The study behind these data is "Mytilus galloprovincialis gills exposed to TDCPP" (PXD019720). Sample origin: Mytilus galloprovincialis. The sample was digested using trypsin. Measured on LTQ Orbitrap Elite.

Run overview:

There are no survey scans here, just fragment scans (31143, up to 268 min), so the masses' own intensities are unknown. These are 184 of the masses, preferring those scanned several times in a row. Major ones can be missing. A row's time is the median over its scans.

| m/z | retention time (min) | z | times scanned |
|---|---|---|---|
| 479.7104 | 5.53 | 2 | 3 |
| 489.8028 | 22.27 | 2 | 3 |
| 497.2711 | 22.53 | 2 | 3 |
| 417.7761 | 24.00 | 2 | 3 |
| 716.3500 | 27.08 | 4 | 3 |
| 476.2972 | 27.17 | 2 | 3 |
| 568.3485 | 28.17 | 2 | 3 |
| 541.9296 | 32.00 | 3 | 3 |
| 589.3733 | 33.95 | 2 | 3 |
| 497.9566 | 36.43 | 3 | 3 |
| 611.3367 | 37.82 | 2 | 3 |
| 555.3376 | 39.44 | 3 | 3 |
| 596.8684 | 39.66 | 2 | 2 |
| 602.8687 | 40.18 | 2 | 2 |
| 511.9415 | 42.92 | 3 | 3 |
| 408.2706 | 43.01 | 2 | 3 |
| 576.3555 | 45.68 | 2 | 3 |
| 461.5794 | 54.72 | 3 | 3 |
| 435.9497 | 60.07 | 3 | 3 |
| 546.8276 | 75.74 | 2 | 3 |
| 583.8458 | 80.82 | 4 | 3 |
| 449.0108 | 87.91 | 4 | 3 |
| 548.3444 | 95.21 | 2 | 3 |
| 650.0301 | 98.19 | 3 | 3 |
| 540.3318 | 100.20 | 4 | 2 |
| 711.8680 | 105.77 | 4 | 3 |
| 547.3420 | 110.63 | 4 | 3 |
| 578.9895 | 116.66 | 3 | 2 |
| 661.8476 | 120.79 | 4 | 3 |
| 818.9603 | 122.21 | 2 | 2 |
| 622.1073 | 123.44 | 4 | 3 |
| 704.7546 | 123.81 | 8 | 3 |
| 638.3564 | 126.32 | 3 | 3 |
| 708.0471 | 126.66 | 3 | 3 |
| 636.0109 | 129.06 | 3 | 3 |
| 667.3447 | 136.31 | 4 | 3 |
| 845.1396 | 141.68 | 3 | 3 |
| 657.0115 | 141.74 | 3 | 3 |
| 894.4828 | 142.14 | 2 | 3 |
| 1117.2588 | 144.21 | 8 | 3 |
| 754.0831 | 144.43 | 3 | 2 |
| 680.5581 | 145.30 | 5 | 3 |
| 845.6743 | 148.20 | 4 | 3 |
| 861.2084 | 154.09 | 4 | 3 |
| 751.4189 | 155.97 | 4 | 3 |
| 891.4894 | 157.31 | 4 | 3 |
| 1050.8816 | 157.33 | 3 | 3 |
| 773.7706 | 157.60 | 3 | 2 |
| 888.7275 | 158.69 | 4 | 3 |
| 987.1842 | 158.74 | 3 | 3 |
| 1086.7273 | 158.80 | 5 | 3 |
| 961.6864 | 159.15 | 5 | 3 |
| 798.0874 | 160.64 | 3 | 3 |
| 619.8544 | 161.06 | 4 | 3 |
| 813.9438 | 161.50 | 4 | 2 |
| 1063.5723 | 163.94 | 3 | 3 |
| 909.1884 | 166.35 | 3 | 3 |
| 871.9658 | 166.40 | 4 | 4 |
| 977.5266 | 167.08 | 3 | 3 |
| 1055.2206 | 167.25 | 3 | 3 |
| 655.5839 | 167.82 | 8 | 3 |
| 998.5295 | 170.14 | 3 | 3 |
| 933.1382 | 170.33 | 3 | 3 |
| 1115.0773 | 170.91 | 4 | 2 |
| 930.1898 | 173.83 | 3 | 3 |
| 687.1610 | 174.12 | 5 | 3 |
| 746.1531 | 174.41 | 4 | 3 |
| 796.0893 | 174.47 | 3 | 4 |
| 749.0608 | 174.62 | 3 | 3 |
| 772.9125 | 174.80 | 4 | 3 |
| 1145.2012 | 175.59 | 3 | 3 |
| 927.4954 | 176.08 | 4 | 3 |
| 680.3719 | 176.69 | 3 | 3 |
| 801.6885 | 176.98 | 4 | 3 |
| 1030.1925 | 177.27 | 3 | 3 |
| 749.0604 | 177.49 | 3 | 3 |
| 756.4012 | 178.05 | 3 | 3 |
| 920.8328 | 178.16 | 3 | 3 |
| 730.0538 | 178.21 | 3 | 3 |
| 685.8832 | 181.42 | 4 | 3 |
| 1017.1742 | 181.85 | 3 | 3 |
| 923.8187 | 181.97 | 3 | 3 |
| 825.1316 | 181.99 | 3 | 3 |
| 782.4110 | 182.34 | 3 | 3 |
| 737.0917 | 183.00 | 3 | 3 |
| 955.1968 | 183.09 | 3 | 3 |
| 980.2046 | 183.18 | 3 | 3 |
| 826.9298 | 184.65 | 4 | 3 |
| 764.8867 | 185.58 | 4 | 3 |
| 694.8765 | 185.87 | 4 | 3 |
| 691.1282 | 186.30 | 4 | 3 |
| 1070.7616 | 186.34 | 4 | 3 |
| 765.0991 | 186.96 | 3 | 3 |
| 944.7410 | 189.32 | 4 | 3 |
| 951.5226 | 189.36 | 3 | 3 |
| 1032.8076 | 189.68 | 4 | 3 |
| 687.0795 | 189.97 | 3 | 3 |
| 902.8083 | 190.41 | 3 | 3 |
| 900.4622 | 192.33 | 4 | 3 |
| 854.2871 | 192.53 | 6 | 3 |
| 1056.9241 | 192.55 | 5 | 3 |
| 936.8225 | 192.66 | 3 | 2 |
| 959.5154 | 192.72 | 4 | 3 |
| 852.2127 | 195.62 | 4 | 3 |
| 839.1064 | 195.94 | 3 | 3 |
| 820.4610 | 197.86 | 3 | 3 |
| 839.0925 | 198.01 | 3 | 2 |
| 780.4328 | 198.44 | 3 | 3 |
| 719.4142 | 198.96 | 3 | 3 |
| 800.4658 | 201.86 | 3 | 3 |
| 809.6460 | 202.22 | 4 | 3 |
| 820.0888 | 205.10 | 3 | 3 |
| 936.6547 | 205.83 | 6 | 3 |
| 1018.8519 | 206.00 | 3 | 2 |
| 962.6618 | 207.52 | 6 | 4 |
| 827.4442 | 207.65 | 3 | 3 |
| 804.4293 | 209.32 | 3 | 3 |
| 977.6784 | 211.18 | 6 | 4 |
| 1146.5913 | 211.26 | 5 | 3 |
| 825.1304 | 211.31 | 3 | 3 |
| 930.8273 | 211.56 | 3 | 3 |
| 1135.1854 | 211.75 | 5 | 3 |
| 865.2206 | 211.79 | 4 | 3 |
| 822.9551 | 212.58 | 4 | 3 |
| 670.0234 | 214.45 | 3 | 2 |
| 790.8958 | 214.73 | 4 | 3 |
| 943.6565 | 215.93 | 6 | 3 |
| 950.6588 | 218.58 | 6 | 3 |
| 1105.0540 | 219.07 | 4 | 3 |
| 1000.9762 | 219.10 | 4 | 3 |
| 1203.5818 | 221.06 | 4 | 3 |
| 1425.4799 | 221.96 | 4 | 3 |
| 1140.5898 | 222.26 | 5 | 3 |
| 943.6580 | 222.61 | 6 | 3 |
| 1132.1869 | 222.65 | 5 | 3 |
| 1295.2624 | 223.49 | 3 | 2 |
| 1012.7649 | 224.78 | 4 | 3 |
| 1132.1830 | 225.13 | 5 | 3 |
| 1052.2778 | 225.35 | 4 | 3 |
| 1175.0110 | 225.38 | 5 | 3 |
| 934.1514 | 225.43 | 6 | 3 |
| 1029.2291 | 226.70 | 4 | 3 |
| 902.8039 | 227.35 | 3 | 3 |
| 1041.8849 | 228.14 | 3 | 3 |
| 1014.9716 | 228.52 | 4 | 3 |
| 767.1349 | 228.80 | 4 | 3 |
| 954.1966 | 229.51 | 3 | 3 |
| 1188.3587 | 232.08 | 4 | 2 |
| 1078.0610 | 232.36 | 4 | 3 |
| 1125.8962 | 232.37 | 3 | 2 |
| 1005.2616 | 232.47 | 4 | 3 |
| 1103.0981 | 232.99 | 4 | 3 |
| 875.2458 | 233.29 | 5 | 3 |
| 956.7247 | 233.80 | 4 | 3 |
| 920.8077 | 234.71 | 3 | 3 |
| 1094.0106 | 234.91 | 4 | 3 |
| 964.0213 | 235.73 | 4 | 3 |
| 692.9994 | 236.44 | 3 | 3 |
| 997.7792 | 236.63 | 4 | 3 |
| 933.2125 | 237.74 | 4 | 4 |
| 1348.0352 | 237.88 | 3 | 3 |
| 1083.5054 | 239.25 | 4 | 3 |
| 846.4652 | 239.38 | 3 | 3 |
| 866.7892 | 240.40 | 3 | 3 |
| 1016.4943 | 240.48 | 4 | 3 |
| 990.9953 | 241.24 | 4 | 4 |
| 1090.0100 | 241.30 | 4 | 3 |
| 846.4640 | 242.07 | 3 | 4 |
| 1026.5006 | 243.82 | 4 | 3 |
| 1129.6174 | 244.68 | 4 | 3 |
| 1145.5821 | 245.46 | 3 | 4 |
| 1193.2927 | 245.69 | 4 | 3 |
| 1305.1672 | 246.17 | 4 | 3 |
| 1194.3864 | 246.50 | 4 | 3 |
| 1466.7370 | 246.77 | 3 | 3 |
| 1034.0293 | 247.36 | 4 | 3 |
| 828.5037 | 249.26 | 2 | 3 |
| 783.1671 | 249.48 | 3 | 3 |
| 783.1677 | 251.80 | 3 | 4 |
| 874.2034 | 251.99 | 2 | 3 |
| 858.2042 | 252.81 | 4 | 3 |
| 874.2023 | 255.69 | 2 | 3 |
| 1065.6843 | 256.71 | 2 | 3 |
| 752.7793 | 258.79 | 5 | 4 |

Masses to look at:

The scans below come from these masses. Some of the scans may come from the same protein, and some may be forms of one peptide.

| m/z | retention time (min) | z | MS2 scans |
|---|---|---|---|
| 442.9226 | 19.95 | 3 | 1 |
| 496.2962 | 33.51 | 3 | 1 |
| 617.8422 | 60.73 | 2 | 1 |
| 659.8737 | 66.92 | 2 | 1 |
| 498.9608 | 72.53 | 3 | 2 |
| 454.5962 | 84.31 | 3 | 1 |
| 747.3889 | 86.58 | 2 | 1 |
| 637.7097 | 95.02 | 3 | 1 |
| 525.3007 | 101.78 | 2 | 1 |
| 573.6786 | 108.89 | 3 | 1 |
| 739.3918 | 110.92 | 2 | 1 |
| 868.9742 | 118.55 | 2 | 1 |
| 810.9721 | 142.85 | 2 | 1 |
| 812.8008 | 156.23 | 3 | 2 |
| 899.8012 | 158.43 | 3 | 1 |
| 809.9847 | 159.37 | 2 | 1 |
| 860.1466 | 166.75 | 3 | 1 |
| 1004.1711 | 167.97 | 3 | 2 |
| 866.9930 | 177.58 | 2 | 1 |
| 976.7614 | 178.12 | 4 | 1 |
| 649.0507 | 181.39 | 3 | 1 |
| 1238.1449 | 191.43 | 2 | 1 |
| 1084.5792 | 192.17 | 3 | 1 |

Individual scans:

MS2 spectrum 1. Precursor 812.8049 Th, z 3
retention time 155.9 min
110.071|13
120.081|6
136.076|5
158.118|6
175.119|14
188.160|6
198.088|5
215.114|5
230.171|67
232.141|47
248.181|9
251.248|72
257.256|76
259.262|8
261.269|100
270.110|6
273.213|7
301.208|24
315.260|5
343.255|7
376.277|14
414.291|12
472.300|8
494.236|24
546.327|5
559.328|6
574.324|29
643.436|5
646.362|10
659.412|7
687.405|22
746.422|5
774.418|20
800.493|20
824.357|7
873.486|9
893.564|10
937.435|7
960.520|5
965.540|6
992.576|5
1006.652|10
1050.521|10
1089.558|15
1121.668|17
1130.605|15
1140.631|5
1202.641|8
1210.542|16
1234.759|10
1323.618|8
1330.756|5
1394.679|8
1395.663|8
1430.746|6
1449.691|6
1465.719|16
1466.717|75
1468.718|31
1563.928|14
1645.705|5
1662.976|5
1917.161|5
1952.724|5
Ions assigned: y1 +K[TMT6plex] at 376.277 | y3 +C[Carbamidomethyl]K[TMT6plex] at 893.564 | y4 +L at 1006.652 | y5 +D at 1121.668 | y6 +I at 1234.759 | y9 +SEL at 1563.928 | y10 +V at 1662.976 | b1 +[TMT6plex]-L at 343.255 | b2 +E at 472.300 | b3 +S at 559.328 | b4 +S at 646.362 | b5 +Q at 774.418 | b6 +V at 873.486 | b7 +S at 960.520 | b8 +E at 1089.558 | b9 +L at 1202.641 | b11 +ID at 1430.746 | a1 at 315.260 | a5 at 746.422 | cleaved tag at 230.171
Likeliest peptide: [TMT6plex]-LESSQVSELIDLC[Carbamidomethyl]K[TMT6plex]K[TMT6plex] [very strong]

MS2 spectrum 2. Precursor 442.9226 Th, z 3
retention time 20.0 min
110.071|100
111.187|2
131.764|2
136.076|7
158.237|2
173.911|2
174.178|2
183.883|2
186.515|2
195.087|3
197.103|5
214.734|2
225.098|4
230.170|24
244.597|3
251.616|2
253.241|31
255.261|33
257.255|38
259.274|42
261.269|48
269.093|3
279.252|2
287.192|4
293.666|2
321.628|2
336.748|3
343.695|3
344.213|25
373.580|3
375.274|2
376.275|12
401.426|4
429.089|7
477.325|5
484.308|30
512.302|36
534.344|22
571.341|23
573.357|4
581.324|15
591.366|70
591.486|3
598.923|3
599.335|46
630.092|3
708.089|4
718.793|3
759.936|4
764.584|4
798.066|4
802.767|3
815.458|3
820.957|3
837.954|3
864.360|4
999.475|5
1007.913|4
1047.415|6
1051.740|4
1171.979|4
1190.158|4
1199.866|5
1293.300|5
Ions assigned: y1 +K[TMT6plex] at 376.275 | y2 +T at 477.325 | y3 +G at 534.344 | y4 +G at 591.366 | y6 +SH at 815.458 | b1 +[TMT6plex]-G at 287.192 | b2 +G at 344.213 | b4 +PA at 512.302 | b5 +S at 599.335 | y4-H2O at 573.357 | b5-H2O at 581.324 | a4 at 484.308 | a5 at 571.341 | int(HG) at 195.087 | int(SH-CO) at 197.103 | int(SH) at 225.098 | imm(H) at 110.071 | cleaved tag at 230.170
Likeliest peptide: [TMT6plex]-GGPASHGGTK[TMT6plex] [very strong]

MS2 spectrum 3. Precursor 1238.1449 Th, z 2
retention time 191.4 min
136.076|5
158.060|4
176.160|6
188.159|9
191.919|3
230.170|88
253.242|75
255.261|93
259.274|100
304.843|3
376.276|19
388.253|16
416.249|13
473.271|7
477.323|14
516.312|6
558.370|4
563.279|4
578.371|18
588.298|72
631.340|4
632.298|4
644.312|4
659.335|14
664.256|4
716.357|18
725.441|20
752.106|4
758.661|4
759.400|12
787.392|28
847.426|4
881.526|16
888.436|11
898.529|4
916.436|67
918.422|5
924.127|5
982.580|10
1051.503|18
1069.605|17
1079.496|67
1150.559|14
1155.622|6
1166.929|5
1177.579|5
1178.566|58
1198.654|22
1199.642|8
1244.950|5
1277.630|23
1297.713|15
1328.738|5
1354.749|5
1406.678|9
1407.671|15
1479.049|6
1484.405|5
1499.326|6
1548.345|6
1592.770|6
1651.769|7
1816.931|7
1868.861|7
Ions assigned: y1 +K[TMT6plex] at 376.276 | y2 +T at 477.323 | y3 +T at 578.371 | y4 +F at 725.441 | y6 +GV at 881.526 | y7 +T at 982.580 | y8 +S at 1069.605 | y9 +E at 1198.654 | y10 +V at 1297.713 | b1 +[TMT6plex]-W at 416.249 | b2 +G at 473.271 | b3 +D at 588.298 | b4 +A at 659.335 | b5 +G at 716.357 | b6 +A at 787.392 | b7 +E at 916.436 | b8 +Y at 1079.496 | b9 +V at 1178.566 | b10 +V at 1277.630 | b11 +E at 1406.678 | b14 +STG at 1651.769 | a1 at 388.253 | a4 at 631.340 | a6 at 759.400 | a7 at 888.436 | a8 at 1051.503 | imm(Y) at 136.076 | cleaved tag at 230.170 | b11 isotope at 1407.671
Likeliest peptide: [TMT6plex]-WGDAGAEYVVESTGVFTTK[TMT6plex] [very strong]

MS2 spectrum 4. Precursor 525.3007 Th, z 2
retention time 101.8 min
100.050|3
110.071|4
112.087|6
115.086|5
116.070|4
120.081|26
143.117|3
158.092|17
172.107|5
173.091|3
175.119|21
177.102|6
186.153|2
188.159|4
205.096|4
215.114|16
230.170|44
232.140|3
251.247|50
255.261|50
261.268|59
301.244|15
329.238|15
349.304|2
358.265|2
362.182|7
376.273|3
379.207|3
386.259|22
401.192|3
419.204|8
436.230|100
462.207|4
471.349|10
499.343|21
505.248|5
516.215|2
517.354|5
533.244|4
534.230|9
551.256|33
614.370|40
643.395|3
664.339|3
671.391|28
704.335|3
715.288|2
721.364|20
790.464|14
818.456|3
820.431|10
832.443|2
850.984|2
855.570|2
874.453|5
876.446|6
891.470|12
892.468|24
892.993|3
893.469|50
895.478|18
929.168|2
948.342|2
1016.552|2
Ions assigned: y1 +R at 175.119 | y2 +G at 232.140 | y3 +F at 379.207 | y4 +G at 436.230 | y5 +N[Deamidated] at 551.256 | y6 +I at 664.339 | y7 +G at 721.364 | b1 +[TMT6plex]-V at 329.238 | b2 +G at 386.259 | b3 +I at 499.343 | b4 +N[Deamidated] at 614.370 | b5 +G at 671.391 | b6 +F at 818.456 | y1-NH3 at 158.092 | y2-NH3 at 215.114 | y3-NH3 at 362.182 | y4-NH3 at 419.204 | y5-NH3 at 534.230 | y7-NH3 at 704.335 | a1 at 301.244 | a2 at 358.265 | a3 at 471.349 | a5 at 643.395 | a6 at 790.464 | int(GF-CO) at 177.102 | int(GF) at 205.096 | imm(R-NH3) at 112.087 | imm(F) at 120.081 | cleaved tag at 230.170
Likeliest peptide: [TMT6plex]-VGIN[Deamidated]GFGR [very strong]

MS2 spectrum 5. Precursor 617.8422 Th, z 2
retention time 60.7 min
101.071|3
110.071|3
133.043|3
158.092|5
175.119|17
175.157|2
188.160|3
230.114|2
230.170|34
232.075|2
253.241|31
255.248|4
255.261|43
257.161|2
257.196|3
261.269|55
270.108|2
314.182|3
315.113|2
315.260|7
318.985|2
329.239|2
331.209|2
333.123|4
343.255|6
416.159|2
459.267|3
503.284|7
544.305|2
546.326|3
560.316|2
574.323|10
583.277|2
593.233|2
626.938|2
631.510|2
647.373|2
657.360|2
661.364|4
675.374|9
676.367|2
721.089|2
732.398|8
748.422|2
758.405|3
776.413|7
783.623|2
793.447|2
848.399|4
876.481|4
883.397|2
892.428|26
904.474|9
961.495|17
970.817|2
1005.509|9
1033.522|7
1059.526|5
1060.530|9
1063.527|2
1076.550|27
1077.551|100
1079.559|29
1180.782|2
Ions assigned: y1 +R at 175.119 | y3 +GV at 331.209 | y4 +Q at 459.267 | y5 +T at 560.316 | y6 +T at 661.364 | y7 +A at 732.398 | y8 +C[Carbamidomethyl] at 892.428 | b1 +[TMT6plex]-I at 343.255 | b2 +C[Carbamidomethyl] at 503.284 | b3 +A at 574.323 | b4 +T at 675.374 | b5 +T at 776.413 | b6 +Q at 904.474 | b7 +G at 961.495 | y1-NH3 at 158.092 | y2-NH3 at 257.161 | y3-NH3 at 314.182 | b4-H2O at 657.360 | b5-H2O at 758.405 | a1 at 315.260 | a3 at 546.326 | a4 at 647.373 | a5 at 748.422 | a6 at 876.481 | int(C[Carbamidomethyl]AT-H2O) at 315.113 | int(C[Carbamidomethyl]AT) at 333.123 | imm(Q) at 101.071 | imm(C(cam)) at 133.043 | cleaved tag at 230.170
Likeliest peptide: [TMT6plex]-IC[Carbamidomethyl]ATTQGVR [very strong]

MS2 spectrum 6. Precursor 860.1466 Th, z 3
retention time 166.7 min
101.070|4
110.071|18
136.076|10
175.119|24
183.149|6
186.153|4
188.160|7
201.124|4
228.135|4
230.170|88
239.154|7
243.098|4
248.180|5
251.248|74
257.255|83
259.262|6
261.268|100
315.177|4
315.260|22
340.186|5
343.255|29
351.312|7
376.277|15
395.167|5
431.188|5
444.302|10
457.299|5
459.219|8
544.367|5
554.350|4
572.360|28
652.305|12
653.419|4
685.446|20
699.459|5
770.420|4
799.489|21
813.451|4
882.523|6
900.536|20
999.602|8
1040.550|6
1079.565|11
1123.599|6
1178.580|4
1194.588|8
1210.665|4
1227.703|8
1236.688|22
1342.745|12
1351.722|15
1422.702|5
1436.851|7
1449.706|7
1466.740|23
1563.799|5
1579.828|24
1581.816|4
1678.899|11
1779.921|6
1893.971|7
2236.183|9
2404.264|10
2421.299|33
Ions assigned: y1 +R at 175.119 | y5 at 652.305 | y7 +NK[TMT6plex] at 1123.599 | y8 +L at 1236.688 | y9 +D at 1351.722 | y10 +D at 1466.740 | y11 +L at 1579.828 | y12 +V at 1678.899 | y14 +NT at 1893.971 | y17 +TQL at 2236.183 | b1 +[TMT6plex]-I at 343.255 | b2 +T at 444.302 | b3 +Q at 572.360 | b4 +L at 685.446 | b5 +N at 799.489 | b6 +T at 900.536 | b7 +V at 999.602 | b9 +LD at 1227.703 | b10 +D at 1342.745 | y10-NH3 at 1449.706 | b3-H2O at 554.350 | b6-H2O at 882.523 | a1 at 315.260 | a3 at 544.367 | int(TV) at 201.124 | int(LN) at 228.135 | imm(Q) at 101.070 | imm(Y) at 136.076 | cleaved tag at 230.170
Likeliest peptide: [TMT6plex]-ITQLNTVLDDLNK[TMT6plex]GQYER [very strong]

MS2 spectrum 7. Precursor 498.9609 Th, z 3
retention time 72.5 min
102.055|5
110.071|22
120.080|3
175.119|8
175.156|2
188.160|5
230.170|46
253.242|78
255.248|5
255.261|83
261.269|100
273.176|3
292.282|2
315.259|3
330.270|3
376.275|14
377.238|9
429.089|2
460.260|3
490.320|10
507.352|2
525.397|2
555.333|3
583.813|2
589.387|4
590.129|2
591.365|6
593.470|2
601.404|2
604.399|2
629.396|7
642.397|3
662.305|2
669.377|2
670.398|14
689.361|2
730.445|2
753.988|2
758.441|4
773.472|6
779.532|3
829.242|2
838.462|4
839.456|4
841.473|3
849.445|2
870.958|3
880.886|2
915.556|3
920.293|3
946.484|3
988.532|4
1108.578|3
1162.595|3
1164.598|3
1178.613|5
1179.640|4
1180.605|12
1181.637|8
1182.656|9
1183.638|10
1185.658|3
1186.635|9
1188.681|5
Ions assigned: y1 +K[TMT6plex] at 376.275 | y3 +TN at 591.365 | y5 +EE at 849.445 | b1 +[TMT6plex]-F at 377.238 | b2 +L at 490.320 | b3-NH3 at 629.396 | b4-NH3 at 758.441 | b6-NH3 at 988.532 | imm(E) at 102.055 | imm(F) at 120.080 | cleaved tag at 230.170
Likeliest peptide: [TMT6plex]-FLREETNK[TMT6plex] [moderate]

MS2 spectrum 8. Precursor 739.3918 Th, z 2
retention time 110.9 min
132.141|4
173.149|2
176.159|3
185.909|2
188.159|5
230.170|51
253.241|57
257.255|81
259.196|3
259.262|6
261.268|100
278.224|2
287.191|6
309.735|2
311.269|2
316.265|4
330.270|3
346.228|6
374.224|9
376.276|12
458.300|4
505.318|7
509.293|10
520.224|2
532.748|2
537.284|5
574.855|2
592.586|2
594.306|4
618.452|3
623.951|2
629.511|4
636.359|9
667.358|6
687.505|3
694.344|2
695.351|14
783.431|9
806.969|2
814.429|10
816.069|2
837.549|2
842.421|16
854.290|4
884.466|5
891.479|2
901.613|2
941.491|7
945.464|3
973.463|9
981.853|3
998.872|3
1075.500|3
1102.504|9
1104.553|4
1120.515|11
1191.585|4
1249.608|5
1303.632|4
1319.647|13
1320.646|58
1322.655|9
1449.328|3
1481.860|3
Ions assigned: y1 +K[TMT6plex] at 376.276 | y2 +E at 505.318 | y3 +M at 636.359 | y4 +F at 783.431 | y5 +T at 884.466 | y6 +G at 941.491 | y7 +Y at 1104.553 | y8 +S at 1191.585 | b1 +[TMT6plex]-G at 287.191 | b2 +S at 374.224 | b3 +Y at 537.284 | b4 +G at 594.306 | b5 +T at 695.351 | b6 +F at 842.421 | b7 +M at 973.463 | b8 +E at 1102.504 | a1 at 259.196 | a2 at 346.228 | a3 at 509.293 | a5 at 667.358 | a6 at 814.429 | a7 at 945.464 | cleaved tag at 230.170
Likeliest peptide: [TMT6plex]-GSYGTFMEK[TMT6plex] [very strong]

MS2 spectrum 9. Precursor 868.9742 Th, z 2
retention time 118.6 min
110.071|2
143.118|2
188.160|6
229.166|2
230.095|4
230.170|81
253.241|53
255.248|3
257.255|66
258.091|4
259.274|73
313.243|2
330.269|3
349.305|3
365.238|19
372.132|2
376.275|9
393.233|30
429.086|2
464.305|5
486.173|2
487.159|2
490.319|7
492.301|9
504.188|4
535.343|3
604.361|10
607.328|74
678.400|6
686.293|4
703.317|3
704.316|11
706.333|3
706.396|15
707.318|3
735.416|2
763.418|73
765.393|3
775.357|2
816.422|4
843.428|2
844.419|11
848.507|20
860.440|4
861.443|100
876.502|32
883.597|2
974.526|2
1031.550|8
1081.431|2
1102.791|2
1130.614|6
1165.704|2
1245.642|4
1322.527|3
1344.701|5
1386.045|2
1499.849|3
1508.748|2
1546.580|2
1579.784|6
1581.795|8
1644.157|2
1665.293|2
Ions assigned: y1 +K[TMT6plex] at 376.275 | y2 +N at 490.319 | y3 +N at 604.361 | y5 +PC[Carbamidomethyl] at 861.443 | y6 +I at 974.526 | y7 +G at 1031.550 | y8 +V at 1130.614 | y9 +D at 1245.642 | y10 +V at 1344.701 | b1 +[TMT6plex]-Y at 393.233 | b2 +V at 492.301 | b3 +D at 607.328 | b4 +V at 706.396 | b5 +G at 763.418 | b6 +I at 876.502 | y5-NH3 at 844.419 | a1 at 365.238 | a2 at 464.305 | a4 at 678.400 | a6 at 848.507 | int(PC[Carbamidomethyl]-CO) at 230.095 | int(PC[Carbamidomethyl]) at 258.091 | int(PC[Carbamidomethyl]N) at 372.132 | int(PC[Carbamidomethyl]NN) at 486.173 | cleaved tag at 230.170
Likeliest peptide: [TMT6plex]-YVDVGIPC[Carbamidomethyl]NNK[TMT6plex] [very strong]

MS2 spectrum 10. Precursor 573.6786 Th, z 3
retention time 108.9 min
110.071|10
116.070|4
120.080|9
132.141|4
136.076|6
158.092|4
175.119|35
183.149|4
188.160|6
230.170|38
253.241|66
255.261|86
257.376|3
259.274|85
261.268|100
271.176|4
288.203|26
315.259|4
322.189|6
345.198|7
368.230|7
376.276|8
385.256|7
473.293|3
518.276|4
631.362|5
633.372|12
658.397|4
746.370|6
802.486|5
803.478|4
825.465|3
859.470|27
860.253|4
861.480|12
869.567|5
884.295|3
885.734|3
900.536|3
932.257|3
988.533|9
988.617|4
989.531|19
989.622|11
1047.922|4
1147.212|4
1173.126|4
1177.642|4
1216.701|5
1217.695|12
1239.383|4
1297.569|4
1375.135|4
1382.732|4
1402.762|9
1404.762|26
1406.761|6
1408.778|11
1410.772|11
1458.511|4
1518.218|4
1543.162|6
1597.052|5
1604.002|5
Ions assigned: y1 +R at 175.119 | y2 +L at 288.203 | y3 +P at 385.256 | y5 +TF at 633.372 | y7 +VE at 861.480 | b1 +[TMT6plex]-D at 345.198 | y1-NH3 at 158.092 | y2-NH3 at 271.176 | y3-NH3 at 368.230 | a3 at 473.293 | imm(F) at 120.080 | cleaved tag at 230.170
Likeliest peptide: [TMT6plex]-DGVK[TMT6plex]VETFPLR [very strong]

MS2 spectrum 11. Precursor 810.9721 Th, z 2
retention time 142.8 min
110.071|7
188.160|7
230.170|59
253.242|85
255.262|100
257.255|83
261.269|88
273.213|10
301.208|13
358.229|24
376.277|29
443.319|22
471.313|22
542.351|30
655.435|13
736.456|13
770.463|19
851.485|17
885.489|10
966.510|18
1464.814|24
Ions assigned: y1 +K[TMT6plex] at 376.277 | y4 +NFV at 736.456 | y5 +D at 851.485 | y6 +N[Deamidated] at 966.510 | b1 +[TMT6plex]-A at 301.208 | b2 +G at 358.229 | b3 +I at 471.313 | b4 +A at 542.351 | b5 +L at 655.435 | b6 +N[Deamidated] at 770.463 | b7 +D at 885.489 | a1 at 273.213 | a3 at 443.319 | cleaved tag at 230.170
Likeliest peptide: [TMT6plex]-AGIALN[Deamidated]DNFVK[TMT6plex] [very strong]

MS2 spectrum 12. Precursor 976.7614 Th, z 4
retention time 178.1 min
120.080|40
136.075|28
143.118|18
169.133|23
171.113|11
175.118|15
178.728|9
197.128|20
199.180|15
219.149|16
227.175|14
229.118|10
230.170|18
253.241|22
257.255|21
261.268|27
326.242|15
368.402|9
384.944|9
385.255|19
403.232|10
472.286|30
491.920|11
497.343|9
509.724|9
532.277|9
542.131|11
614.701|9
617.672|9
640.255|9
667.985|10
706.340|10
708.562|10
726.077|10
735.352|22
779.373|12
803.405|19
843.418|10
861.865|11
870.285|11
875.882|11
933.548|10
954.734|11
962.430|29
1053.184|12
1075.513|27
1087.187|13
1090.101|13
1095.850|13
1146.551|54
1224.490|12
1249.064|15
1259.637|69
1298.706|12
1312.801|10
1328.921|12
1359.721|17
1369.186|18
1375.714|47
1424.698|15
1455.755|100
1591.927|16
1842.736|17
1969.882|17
Ions assigned: y1 +R at 175.118 | y3 +PL at 385.255 | y4 +S at 472.286 | y8 at 962.430 | y9 +L at 1075.513 | y10 +A at 1146.551 | y11 +I at 1259.637 | y13 +PV at 1455.755 | b2 +LL at 227.175 | b3 +V at 326.242 | a2 at 199.180 | int(PRTDHQ) at 735.352 | imm(Y) at 136.075
Likeliest peptide: LLVVTDPRTDHQPVTEASYVNIPVIALC[Carbamidomethyl]NTDSPLR [strong]

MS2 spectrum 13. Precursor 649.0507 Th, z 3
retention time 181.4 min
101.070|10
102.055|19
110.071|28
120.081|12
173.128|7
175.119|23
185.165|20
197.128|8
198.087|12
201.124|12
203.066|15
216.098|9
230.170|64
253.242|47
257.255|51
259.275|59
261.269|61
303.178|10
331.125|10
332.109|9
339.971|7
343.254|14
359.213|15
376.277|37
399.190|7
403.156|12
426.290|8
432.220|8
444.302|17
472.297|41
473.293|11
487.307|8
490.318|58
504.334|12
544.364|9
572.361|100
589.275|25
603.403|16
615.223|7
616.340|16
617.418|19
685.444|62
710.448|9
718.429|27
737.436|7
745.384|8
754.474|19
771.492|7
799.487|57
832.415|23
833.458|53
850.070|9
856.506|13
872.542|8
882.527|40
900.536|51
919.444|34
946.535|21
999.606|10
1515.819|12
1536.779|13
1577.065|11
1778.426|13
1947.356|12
Compared with scan 6, the neutral mass is about 633.29 Da lighter. The peaks in common include scan 6's b1, b2, b3, b4, b5, b6 and b7. Moved by the same mass: scan 6's y7 to 490.318 (y2 here), y8 to 603.403 (y3 here), y9 to 718.429 (y4 here), y10 to 833.458 (y5 here), y11 to 946.535 (y6 here).
Ions assigned: y1 +K[TMT6plex] at 376.277 | y2 +N at 490.318 | y3 +L at 603.403 | y4 +D at 718.429 | y5 +D at 833.458 | y6 +L at 946.535 | b1 +[TMT6plex]-I at 343.254 | b2 +T at 444.302 | b3 +Q at 572.361 | b4 +L at 685.444 | b5 +N at 799.487 | b6 +T at 900.536 | b7 +V at 999.606 | y2-NH3 at 473.293 | b2-H2O at 426.290 | b6-H2O at 882.527 | a3 at 544.364 | a5 at 771.492 | a6 at 872.542 | int(TV-CO) at 173.128 | int(NT-H2O) at 198.087 | int(TV) at 201.124 | int(NT) at 216.098 | imm(Q) at 101.070 | cleaved tag at 230.170
Likeliest peptide: [TMT6plex]-ITQLNTVLDDLNK[TMT6plex] [very strong]

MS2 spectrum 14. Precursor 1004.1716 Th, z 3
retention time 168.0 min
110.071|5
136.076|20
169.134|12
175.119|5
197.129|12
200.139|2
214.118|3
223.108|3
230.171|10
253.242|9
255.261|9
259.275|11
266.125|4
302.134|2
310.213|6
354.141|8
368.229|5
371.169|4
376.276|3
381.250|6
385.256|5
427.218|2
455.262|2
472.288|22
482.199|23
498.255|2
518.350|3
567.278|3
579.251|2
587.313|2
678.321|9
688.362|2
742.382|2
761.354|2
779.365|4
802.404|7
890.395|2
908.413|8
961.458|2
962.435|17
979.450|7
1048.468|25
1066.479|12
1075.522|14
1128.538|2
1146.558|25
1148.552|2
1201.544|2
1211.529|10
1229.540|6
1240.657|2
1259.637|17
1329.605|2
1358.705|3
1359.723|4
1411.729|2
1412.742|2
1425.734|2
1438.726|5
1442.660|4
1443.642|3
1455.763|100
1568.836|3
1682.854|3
Against scan 12, this peptide measures about 893.52 Da lighter. Shared peaks include that scan's y1, y3, y4, y8, y9, y10, y11 and y13.
Ions assigned: y1 +R at 175.119 | y3 +PL at 385.256 | y4 +S at 472.288 | y5 +D at 587.313 | y6 +T at 688.362 | y7 +N at 802.404 | y8 +C[Carbamidomethyl] at 962.435 | y9 +L at 1075.522 | y10 +A at 1146.558 | y11 +I at 1259.637 | y12 +V at 1358.705 | y13 +P at 1455.763 | y14 +I at 1568.836 | b3 +TDH at 354.141 | b4 +Q at 482.199 | b5 +P at 579.251 | b6 +V at 678.321 | b7 +T at 779.365 | b8 +E at 908.413 | b9 +A at 979.450 | b10 +S at 1066.479 | b11 +Y at 1229.540 | b13 +VN at 1442.660 | y3-NH3 at 368.229 | y4-NH3 at 455.262 | y10-H2O at 1128.538 | y13-NH3 at 1438.726 | b7-H2O at 761.354 | b8-H2O at 890.395 | b10-H2O at 1048.468 | b11-H2O at 1211.529 | a11 at 1201.544 | int(PV-CO) at 169.134 | int(PV) at 197.129 | int(VN) at 214.118 | int(HQ) at 266.125 | int(TEA) at 302.134 | int(IPV) at 310.213 | int(PVIA) at 381.250 | int(PVTE) at 427.218 | int(PVTEA) at 498.255 | imm(H) at 110.071 | imm(Y) at 136.076
Likeliest peptide: TDHQPVTEASYVNIPVIALC[Carbamidomethyl]NTDSPLR [very strong]

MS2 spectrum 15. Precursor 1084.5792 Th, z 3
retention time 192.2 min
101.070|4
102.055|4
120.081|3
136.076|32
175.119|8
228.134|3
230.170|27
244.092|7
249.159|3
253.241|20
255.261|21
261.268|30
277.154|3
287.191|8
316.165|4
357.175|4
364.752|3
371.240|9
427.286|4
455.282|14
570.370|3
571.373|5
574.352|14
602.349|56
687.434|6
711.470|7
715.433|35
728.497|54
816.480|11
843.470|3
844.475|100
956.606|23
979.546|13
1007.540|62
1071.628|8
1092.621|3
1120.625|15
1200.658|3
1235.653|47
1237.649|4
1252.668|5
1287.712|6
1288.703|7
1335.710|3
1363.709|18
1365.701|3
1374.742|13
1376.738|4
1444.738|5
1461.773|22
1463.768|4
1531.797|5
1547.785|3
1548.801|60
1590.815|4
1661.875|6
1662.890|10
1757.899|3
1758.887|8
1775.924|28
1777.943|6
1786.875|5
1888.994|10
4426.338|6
Ions assigned: y1 +R at 175.119 | y3 +PV at 371.240 | y4 +K[TMT6plex] at 728.497 | y4++ at 364.752 | y6 +ID at 956.606 | y7 +D at 1071.628 | y9 +SE at 1287.712 | y10 +S at 1374.742 | y11 +S at 1461.773 | y12 +S at 1548.801 | y13 +L at 1661.875 | y14 +N at 1775.924 | y15 +L at 1888.994 | b1 +[TMT6plex]-G at 287.191 | b3 +PA at 455.282 | b4 +F at 602.349 | b5 +I at 715.433 | b6 +E at 844.475 | b7 +Y at 1007.540 | b8 +I at 1120.625 | b9 +D at 1235.653 | b10 +Q at 1363.709 | b12 +LN at 1590.815 | y4-NH3 at 711.470 | y11-NH3 at 1444.738 | y14-H2O at 1757.899 | y14-NH3 at 1758.887 | a3 at 427.286 | a4 at 574.352 | a5 at 687.434 | a6 at 816.480 | a7 at 979.546 | a8 at 1092.621 | a10 at 1335.710 | int(LN) at 228.134 | int(DQ) at 244.092 | int(YI-CO) at 249.159 | int(YI) at 277.154 | int(PAF) at 316.165 | int(IDQ) at 357.175 | imm(Q) at 101.070 | imm(E) at 102.055 | imm(F) at 120.081 | imm(Y) at 136.076 | cleaved tag at 230.170 | y13 isotope at 1662.890
Likeliest peptide: [TMT6plex]-GPAFIEYIDQLNLSSSSEDIDK[TMT6plex]PVR [very strong]

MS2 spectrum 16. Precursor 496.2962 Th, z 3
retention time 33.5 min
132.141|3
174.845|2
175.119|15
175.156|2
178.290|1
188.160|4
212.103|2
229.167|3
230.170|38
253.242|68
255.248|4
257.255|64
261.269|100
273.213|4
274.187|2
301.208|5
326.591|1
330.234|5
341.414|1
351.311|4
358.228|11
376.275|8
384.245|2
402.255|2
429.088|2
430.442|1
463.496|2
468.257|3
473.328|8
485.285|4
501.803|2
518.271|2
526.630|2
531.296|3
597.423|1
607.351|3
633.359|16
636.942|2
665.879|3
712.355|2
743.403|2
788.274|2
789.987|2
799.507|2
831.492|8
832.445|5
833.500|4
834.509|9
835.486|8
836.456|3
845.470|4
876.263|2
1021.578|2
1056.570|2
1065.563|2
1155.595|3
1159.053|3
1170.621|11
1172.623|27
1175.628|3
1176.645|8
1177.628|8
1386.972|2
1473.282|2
Ions assigned: y1 +R at 175.119 | y2 +V at 274.187 | y4 +PN at 485.285 | b1 +[TMT6plex]-A at 301.208 | b2 +T at 402.255 | b3 +E at 531.296 | b5++ +K[TMT6plex]N at 501.803 | b7++ +PN at 607.351 | y4-NH3 at 468.257 | b2-H2O at 384.245 | a1 at 273.213 | cleaved tag at 230.170
Likeliest peptide: [TMT6plex]-ATEK[TMT6plex]NPNVR [strong]

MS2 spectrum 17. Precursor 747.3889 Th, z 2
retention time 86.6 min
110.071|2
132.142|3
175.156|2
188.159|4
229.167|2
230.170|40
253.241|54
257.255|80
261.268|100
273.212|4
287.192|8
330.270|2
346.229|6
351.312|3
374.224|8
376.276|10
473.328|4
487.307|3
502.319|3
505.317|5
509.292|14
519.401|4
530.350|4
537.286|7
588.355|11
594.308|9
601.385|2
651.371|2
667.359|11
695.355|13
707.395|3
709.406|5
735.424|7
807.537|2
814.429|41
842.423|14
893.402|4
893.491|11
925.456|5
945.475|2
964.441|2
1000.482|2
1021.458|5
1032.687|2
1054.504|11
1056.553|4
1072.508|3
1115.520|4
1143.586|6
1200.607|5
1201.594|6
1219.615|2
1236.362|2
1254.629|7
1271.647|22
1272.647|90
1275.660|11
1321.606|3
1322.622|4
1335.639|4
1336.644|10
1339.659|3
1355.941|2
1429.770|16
Against scan 8, the neutral mass is about 15.99 Da heavier. Shared peaks include that scan's b1, b2, b3, b4, b5, b6, y1 and y2.
Ions assigned: y1 +K[TMT6plex] at 376.276 | y2 +E at 505.317 | b1 +[TMT6plex]-G at 287.192 | b2 +S at 374.224 | b3 +Y at 537.286 | b4 +G at 594.308 | b5 +T at 695.355 | b6 +F at 842.423 | y2-H2O at 487.307 | y3-CH4SO at 588.355 | y4-CH4SO at 735.424 | y6-CH4SO at 893.491 | y7-CH4SO at 1056.553 | y8-CH4SO at 1143.586 | b7-CH4SO at 925.456 | b8-CH4SO at 1054.504 | a2 at 346.229 | a3 at 509.292 | a5 at 667.359 | a6 at 814.429 | cleaved tag at 230.170
Likeliest peptide: [TMT6plex]-GSYGTFM[Oxidation]EK[TMT6plex] [strong]

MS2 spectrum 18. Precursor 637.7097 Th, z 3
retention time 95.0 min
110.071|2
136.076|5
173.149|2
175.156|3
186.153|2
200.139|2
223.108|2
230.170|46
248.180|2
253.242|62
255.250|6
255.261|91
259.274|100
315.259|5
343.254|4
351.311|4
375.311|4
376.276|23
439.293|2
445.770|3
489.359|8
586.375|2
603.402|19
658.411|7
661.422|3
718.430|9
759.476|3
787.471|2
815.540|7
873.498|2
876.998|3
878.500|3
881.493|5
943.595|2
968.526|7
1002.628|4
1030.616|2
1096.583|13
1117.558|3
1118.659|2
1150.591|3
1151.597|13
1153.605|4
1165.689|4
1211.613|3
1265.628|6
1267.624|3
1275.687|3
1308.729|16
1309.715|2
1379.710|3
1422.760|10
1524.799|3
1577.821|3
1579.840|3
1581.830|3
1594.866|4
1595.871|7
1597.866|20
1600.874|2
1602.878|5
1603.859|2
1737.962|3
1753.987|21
Ions assigned: y1 +K[TMT6plex] at 376.276 | y2 +I at 489.359 | y3 +N at 603.402 | y4 +D at 718.430 | y5 +Y at 881.493 | y6 +S at 968.526 | y8 +GA at 1096.583 | y9 +N[Deamidated] at 1211.613 | b1 +[TMT6plex]-L at 343.254 | b3 +K[TMT6plex]N[Deamidated] at 815.540 | b5 +GA at 943.595 | b8 +SYD at 1308.729 | b9 +N at 1422.760 | y3-NH3 at 586.375 | a1 at 315.259 | imm(Y) at 136.076 | cleaved tag at 230.170
Likeliest peptide: [TMT6plex]-LK[TMT6plex]N[Deamidated]GASYDNIK[TMT6plex] [very strong]

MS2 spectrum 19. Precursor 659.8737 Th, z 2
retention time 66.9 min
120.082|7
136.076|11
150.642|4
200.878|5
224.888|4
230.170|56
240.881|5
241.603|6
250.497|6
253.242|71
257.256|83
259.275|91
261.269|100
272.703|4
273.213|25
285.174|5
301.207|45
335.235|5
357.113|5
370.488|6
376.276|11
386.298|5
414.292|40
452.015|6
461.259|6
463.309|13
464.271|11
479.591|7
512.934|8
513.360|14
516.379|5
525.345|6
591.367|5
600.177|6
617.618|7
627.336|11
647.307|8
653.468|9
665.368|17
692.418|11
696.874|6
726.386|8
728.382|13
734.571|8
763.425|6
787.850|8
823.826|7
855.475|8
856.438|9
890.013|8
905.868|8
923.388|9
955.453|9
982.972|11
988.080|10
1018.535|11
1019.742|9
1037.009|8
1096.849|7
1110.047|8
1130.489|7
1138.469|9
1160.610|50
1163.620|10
Ions assigned: y1 +K[TMT6plex] at 376.276 | y2 +S at 463.309 | y3 +Q at 591.367 | y4 +T at 692.418 | y5 +Y at 855.475 | y6 +Y at 1018.535 | b1 +[TMT6plex]-A at 301.207 | b2 +Y at 464.271 | b3 +Y at 627.336 | b4 +T at 728.382 | b5 +Q at 856.438 | a1 at 273.213 | imm(Y) at 136.076 | cleaved tag at 230.170
Likeliest peptide: [TMT6plex]-AYYTQSK[TMT6plex] [very strong]

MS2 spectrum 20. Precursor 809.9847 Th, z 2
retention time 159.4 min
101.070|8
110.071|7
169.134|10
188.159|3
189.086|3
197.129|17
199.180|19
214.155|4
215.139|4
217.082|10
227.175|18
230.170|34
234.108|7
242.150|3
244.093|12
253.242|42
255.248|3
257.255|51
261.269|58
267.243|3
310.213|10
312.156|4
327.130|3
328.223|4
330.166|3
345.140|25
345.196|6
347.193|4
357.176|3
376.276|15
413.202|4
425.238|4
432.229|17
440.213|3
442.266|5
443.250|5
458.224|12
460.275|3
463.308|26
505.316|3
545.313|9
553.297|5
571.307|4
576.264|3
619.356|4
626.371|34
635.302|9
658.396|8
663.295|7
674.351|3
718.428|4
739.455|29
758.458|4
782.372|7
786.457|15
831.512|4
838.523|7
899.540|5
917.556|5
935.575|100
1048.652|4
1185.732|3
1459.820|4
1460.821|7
Ions assigned: y1 +K[TMT6plex] at 376.276 | y2 +S at 463.308 | y3 +Y at 626.371 | y4 +L at 739.455 | y5 +V at 838.523 | y6 +P at 935.575 | y7 +I at 1048.652 | b2 +LL at 227.175 | b3 +T at 328.223 | b4 +D at 443.250 | b5 +Q at 571.307 | b3-H2O at 310.213 | b4-H2O at 425.238 | b5-H2O at 553.297 | a2 at 199.180 | int(LTD-H2O) at 312.156 | int(TDQ-H2O) at 327.130 | int(LTD) at 330.166 | int(TDQ) at 345.140 | int(DQI) at 357.176 | int(LTDQ) at 458.224 | imm(Q) at 101.070 | cleaved tag at 230.170
Likeliest peptide: LLTDQIPVLYSK[TMT6plex] [very strong]

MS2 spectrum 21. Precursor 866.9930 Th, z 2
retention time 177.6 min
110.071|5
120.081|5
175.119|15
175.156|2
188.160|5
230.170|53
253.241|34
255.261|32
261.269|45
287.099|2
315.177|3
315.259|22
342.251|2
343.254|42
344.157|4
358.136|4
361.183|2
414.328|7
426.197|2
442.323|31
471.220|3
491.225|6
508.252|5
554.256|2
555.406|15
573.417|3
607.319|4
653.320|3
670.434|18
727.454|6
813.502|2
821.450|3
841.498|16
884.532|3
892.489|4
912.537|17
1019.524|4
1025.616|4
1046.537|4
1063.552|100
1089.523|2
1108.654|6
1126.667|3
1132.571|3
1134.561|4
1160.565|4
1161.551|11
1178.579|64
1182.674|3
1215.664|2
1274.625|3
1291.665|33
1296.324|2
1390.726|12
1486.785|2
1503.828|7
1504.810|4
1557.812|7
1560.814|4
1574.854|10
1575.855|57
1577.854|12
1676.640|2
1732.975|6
Ions assigned: y1 +R at 175.119 | y3 +GE at 361.183 | y4 +F at 508.252 | y5 +V at 607.319 | y7 +IT at 821.450 | y8 +A at 892.489 | y10 +GN at 1063.552 | y11 +N[Deamidated] at 1178.579 | y12 +I at 1291.665 | y13 +V at 1390.726 | b1 +[TMT6plex]-L at 343.254 | b2 +V at 442.323 | b3 +I at 555.406 | b4 +N[Deamidated] at 670.434 | b5 +G at 727.454 | b6 +N at 841.498 | b7 +A at 912.537 | b8 +I at 1025.616 | b9 +T at 1126.667 | y3-NH3 at 344.157 | y4-NH3 at 491.225 | y11-H2O at 1160.565 | y11-NH3 at 1161.551 | b9-H2O at 1108.654 | a1 at 315.259 | a2 at 414.328 | a6 at 813.502 | parent at 1732.975 | int(N[Deamidated]GN) at 287.099 | int(N[Deamidated]GNA) at 358.136 | imm(F) at 120.081 | cleaved tag at 230.170
Likeliest peptide: [TMT6plex]-LVIN[Deamidated]GNAITVFGER [very strong]

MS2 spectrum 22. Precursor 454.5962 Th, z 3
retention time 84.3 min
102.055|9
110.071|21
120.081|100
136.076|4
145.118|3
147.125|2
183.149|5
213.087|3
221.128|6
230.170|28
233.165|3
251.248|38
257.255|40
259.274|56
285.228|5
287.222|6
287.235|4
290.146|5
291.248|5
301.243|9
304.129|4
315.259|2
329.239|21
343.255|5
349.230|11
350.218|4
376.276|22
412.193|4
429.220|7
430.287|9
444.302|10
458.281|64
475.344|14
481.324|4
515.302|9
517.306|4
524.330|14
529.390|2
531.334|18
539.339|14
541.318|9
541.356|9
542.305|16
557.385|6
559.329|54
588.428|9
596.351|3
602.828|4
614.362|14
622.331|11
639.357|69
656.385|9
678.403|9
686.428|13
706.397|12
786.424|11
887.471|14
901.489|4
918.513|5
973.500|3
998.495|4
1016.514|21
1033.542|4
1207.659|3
Ions assigned: y2 +RD at 290.146 | y5 +PLR at 656.385 | y8 +ETF at 1033.542 | b1 +[TMT6plex]-V at 329.239 | b2 +E at 458.281 | b3 +T at 559.329 | b4 +F at 706.397 | y3-NH3 at 429.220 | y4-NH3 at 542.305 | y5-NH3 at 639.357 | y6-NH3 at 786.424 | y7-NH3 at 887.471 | y8-NH3 at 1016.514 | b3-H2O at 541.318 | a1 at 301.243 | a2 at 430.287 | a3 at 531.334 | a4 at 678.403 | imm(E) at 102.055 | imm(F) at 120.081 | cleaved tag at 230.170
Likeliest peptide: [TMT6plex]-VETFPLRRD [very strong]

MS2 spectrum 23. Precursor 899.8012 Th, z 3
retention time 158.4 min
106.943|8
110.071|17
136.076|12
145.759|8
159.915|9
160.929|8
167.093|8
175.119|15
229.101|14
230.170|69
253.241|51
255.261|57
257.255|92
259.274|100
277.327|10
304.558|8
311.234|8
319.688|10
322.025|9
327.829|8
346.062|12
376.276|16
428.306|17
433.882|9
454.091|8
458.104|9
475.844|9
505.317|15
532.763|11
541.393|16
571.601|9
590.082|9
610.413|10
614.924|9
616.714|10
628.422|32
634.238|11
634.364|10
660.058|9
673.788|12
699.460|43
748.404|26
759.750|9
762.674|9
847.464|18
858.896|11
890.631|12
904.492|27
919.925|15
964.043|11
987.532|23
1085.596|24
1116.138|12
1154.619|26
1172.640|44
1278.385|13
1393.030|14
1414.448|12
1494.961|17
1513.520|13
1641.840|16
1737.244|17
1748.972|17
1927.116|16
Ions assigned: y1 +K[TMT6plex] at 376.276 | y2 +E at 505.317 | y3 +E at 634.364 | y4 +N at 748.404 | y5 +V at 847.464 | y6 +G at 904.492 | b2 +[TMT6plex]-VV at 428.306 | b3 +I at 541.393 | b4 +S at 628.422 | b5 +A at 699.460 | b9 at 1085.596 | b10 +S at 1172.640 | y7-CH4SO at 987.532 | b4-H2O at 610.413 | b10-H2O at 1154.619 | cleaved tag at 230.170
Likeliest peptide: [TMT6plex]-VVISAPSSDSPMFVM[Oxidation]GVNEEK[TMT6plex] [moderate] / [TMT6plex]-VVISAPSSDSPM[Oxidation]FVMGVNEEK[TMT6plex] [very weak]
The fragments leave the site open.

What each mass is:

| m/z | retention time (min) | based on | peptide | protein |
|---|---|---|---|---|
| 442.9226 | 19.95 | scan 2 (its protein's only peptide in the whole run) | [TMT6plex]-GGPASHGGTK[TMT6plex] | Large ribosomal subunit protein uL3m (A0A8B6ETQ1) (rests on one peptide) |
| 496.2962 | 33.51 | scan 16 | [TMT6plex]-ATEK[TMT6plex]NPNVR | Dynein heavy chain, axonemal (A0A8B6GK18) |
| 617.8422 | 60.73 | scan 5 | [TMT6plex]-IC[Carbamidomethyl]ATTQGVR | Methenyltetrahydrofolate synthase domain-containing protein (A0A8B6HRA5) |
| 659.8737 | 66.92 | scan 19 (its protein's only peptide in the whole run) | [TMT6plex]-AYYTQSK[TMT6plex] | WW domain-containing oxidoreductase (A0A8B6H8S3) (rests on one peptide) |
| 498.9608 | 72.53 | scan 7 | [TMT6plex]-FLREETNK[TMT6plex] (uncertain) | Dynein heavy chain, axonemal (A0A8B6GK18), if the peptide is right |
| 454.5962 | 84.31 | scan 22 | [TMT6plex]-VETFPLRRD | Proteasome subunit beta (A0A8B6C1U6) |
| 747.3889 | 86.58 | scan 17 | [TMT6plex]-GSYGTFM[Oxidation]EK[TMT6plex] | glutamine--fructose-6-phosphate transaminase (isomerizing) (A0A8B6F0E5) |
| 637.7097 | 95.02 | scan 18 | [TMT6plex]-LK[TMT6plex]N[Deamidated]GASYDNIK[TMT6plex] | a variant or close relative of Glyceraldehyde-3-phosphate dehydrogenase (A0A8B6DZ81) |
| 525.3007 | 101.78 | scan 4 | [TMT6plex]-VGIN[Deamidated]GFGR | Glyceraldehyde-3-phosphate dehydrogenase (A0A8B6DZ81) |
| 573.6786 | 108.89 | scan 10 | [TMT6plex]-DGVK[TMT6plex]VETFPLR | Proteasome subunit beta (A0A8B6C1U6) |
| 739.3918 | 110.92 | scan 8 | [TMT6plex]-GSYGTFMEK[TMT6plex] | glutamine--fructose-6-phosphate transaminase (isomerizing) (A0A8B6F0E5) |
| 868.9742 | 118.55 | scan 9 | [TMT6plex]-YVDVGIPC[Carbamidomethyl]NNK[TMT6plex] | Small ribosomal subunit protein uS2 (A0A8B6EKC0) |
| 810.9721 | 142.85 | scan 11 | [TMT6plex]-AGIALN[Deamidated]DNFVK[TMT6plex] | Glyceraldehyde-3-phosphate dehydrogenase (A0A8B6DZ81) |
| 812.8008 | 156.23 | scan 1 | [TMT6plex]-LESSQVSELIDLC[Carbamidomethyl]K[TMT6plex]K[TMT6plex] | Mitochondrial proton/calcium exchanger protein (A0A8B6GYG8) |
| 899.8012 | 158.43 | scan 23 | [TMT6plex]-VVISAPSSDSPMFVM[Oxidation]GVNEEK[TMT6plex] (site uncertain) | Glyceraldehyde-3-phosphate dehydrogenase (A0A8B6DZ81) |
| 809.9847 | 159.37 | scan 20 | LLTDQIPVLYSK[TMT6plex] | glutamine--fructose-6-phosphate transaminase (isomerizing) (A0A8B6F0E5) |
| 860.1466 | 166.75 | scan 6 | [TMT6plex]-ITQLNTVLDDLNK[TMT6plex]GQYER | ATP-binding cassette, subfamily D (ALD), member 3 (A0A8B6FRN5) |
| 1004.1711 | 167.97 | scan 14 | TDHQPVTEASYVNIPVIALC[Carbamidomethyl]NTDSPLR | Small ribosomal subunit protein uS2 (A0A8B6EKC0) |
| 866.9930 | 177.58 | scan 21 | [TMT6plex]-LVIN[Deamidated]GNAITVFGER | Glyceraldehyde-3-phosphate dehydrogenase (A0A8B6DZ81) |
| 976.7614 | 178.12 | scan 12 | LLVVTDPRTDHQPVTEASYVNIPVIALC[Carbamidomethyl]NTDSPLR | Small ribosomal subunit protein uS2 (A0A8B6EKC0) |
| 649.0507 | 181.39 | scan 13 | [TMT6plex]-ITQLNTVLDDLNK[TMT6plex] | ATP-binding cassette, subfamily D (ALD), member 3 (A0A8B6FRN5) |
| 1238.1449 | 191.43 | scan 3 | [TMT6plex]-WGDAGAEYVVESTGVFTTK[TMT6plex] | Glyceraldehyde-3-phosphate dehydrogenase (A0A8B6DZ81) |
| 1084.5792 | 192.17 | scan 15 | [TMT6plex]-GPAFIEYIDQLNLSSSSEDIDK[TMT6plex]PVR | Peptide chain release factor subunit 3 (A0A8B6GPZ6) |

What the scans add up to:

- Scans 3, 4, 11, 18, 21 and 23: 6 peptides of Glyceraldehyde-3-phosphate dehydrogenase (MGAL_10B004219, A0A8B6DZ81) or of its close relatives.
- Scans 6 and 13: 2 peptides of ATP-binding cassette, subfamily D (ALD), member 3 (MGAL_10B049495, A0A8B6FRN5). These scans cover residues 390-407 of its 656 residues.
- Scans 8, 17 and 20: 2 peptides of glutamine--fructose-6-phosphate transaminase (isomerizing) (MGAL_10B021185, A0A8B6F0E5). These scans cover residues 49-60 and 160-168 of its 524 residues.
- Scans 9, 12 and 14: 3 peptides of Small ribosomal subunit protein uS2 (MGAL_10B014739, A0A8B6EKC0). These scans cover residues 121-166 of its 302 residues.
- Scans 10 and 22: 2 peptides of Proteasome subunit beta (MGAL_10B001090, A0A8B6C1U6). These scans cover residues 221-233 of its 233 residues.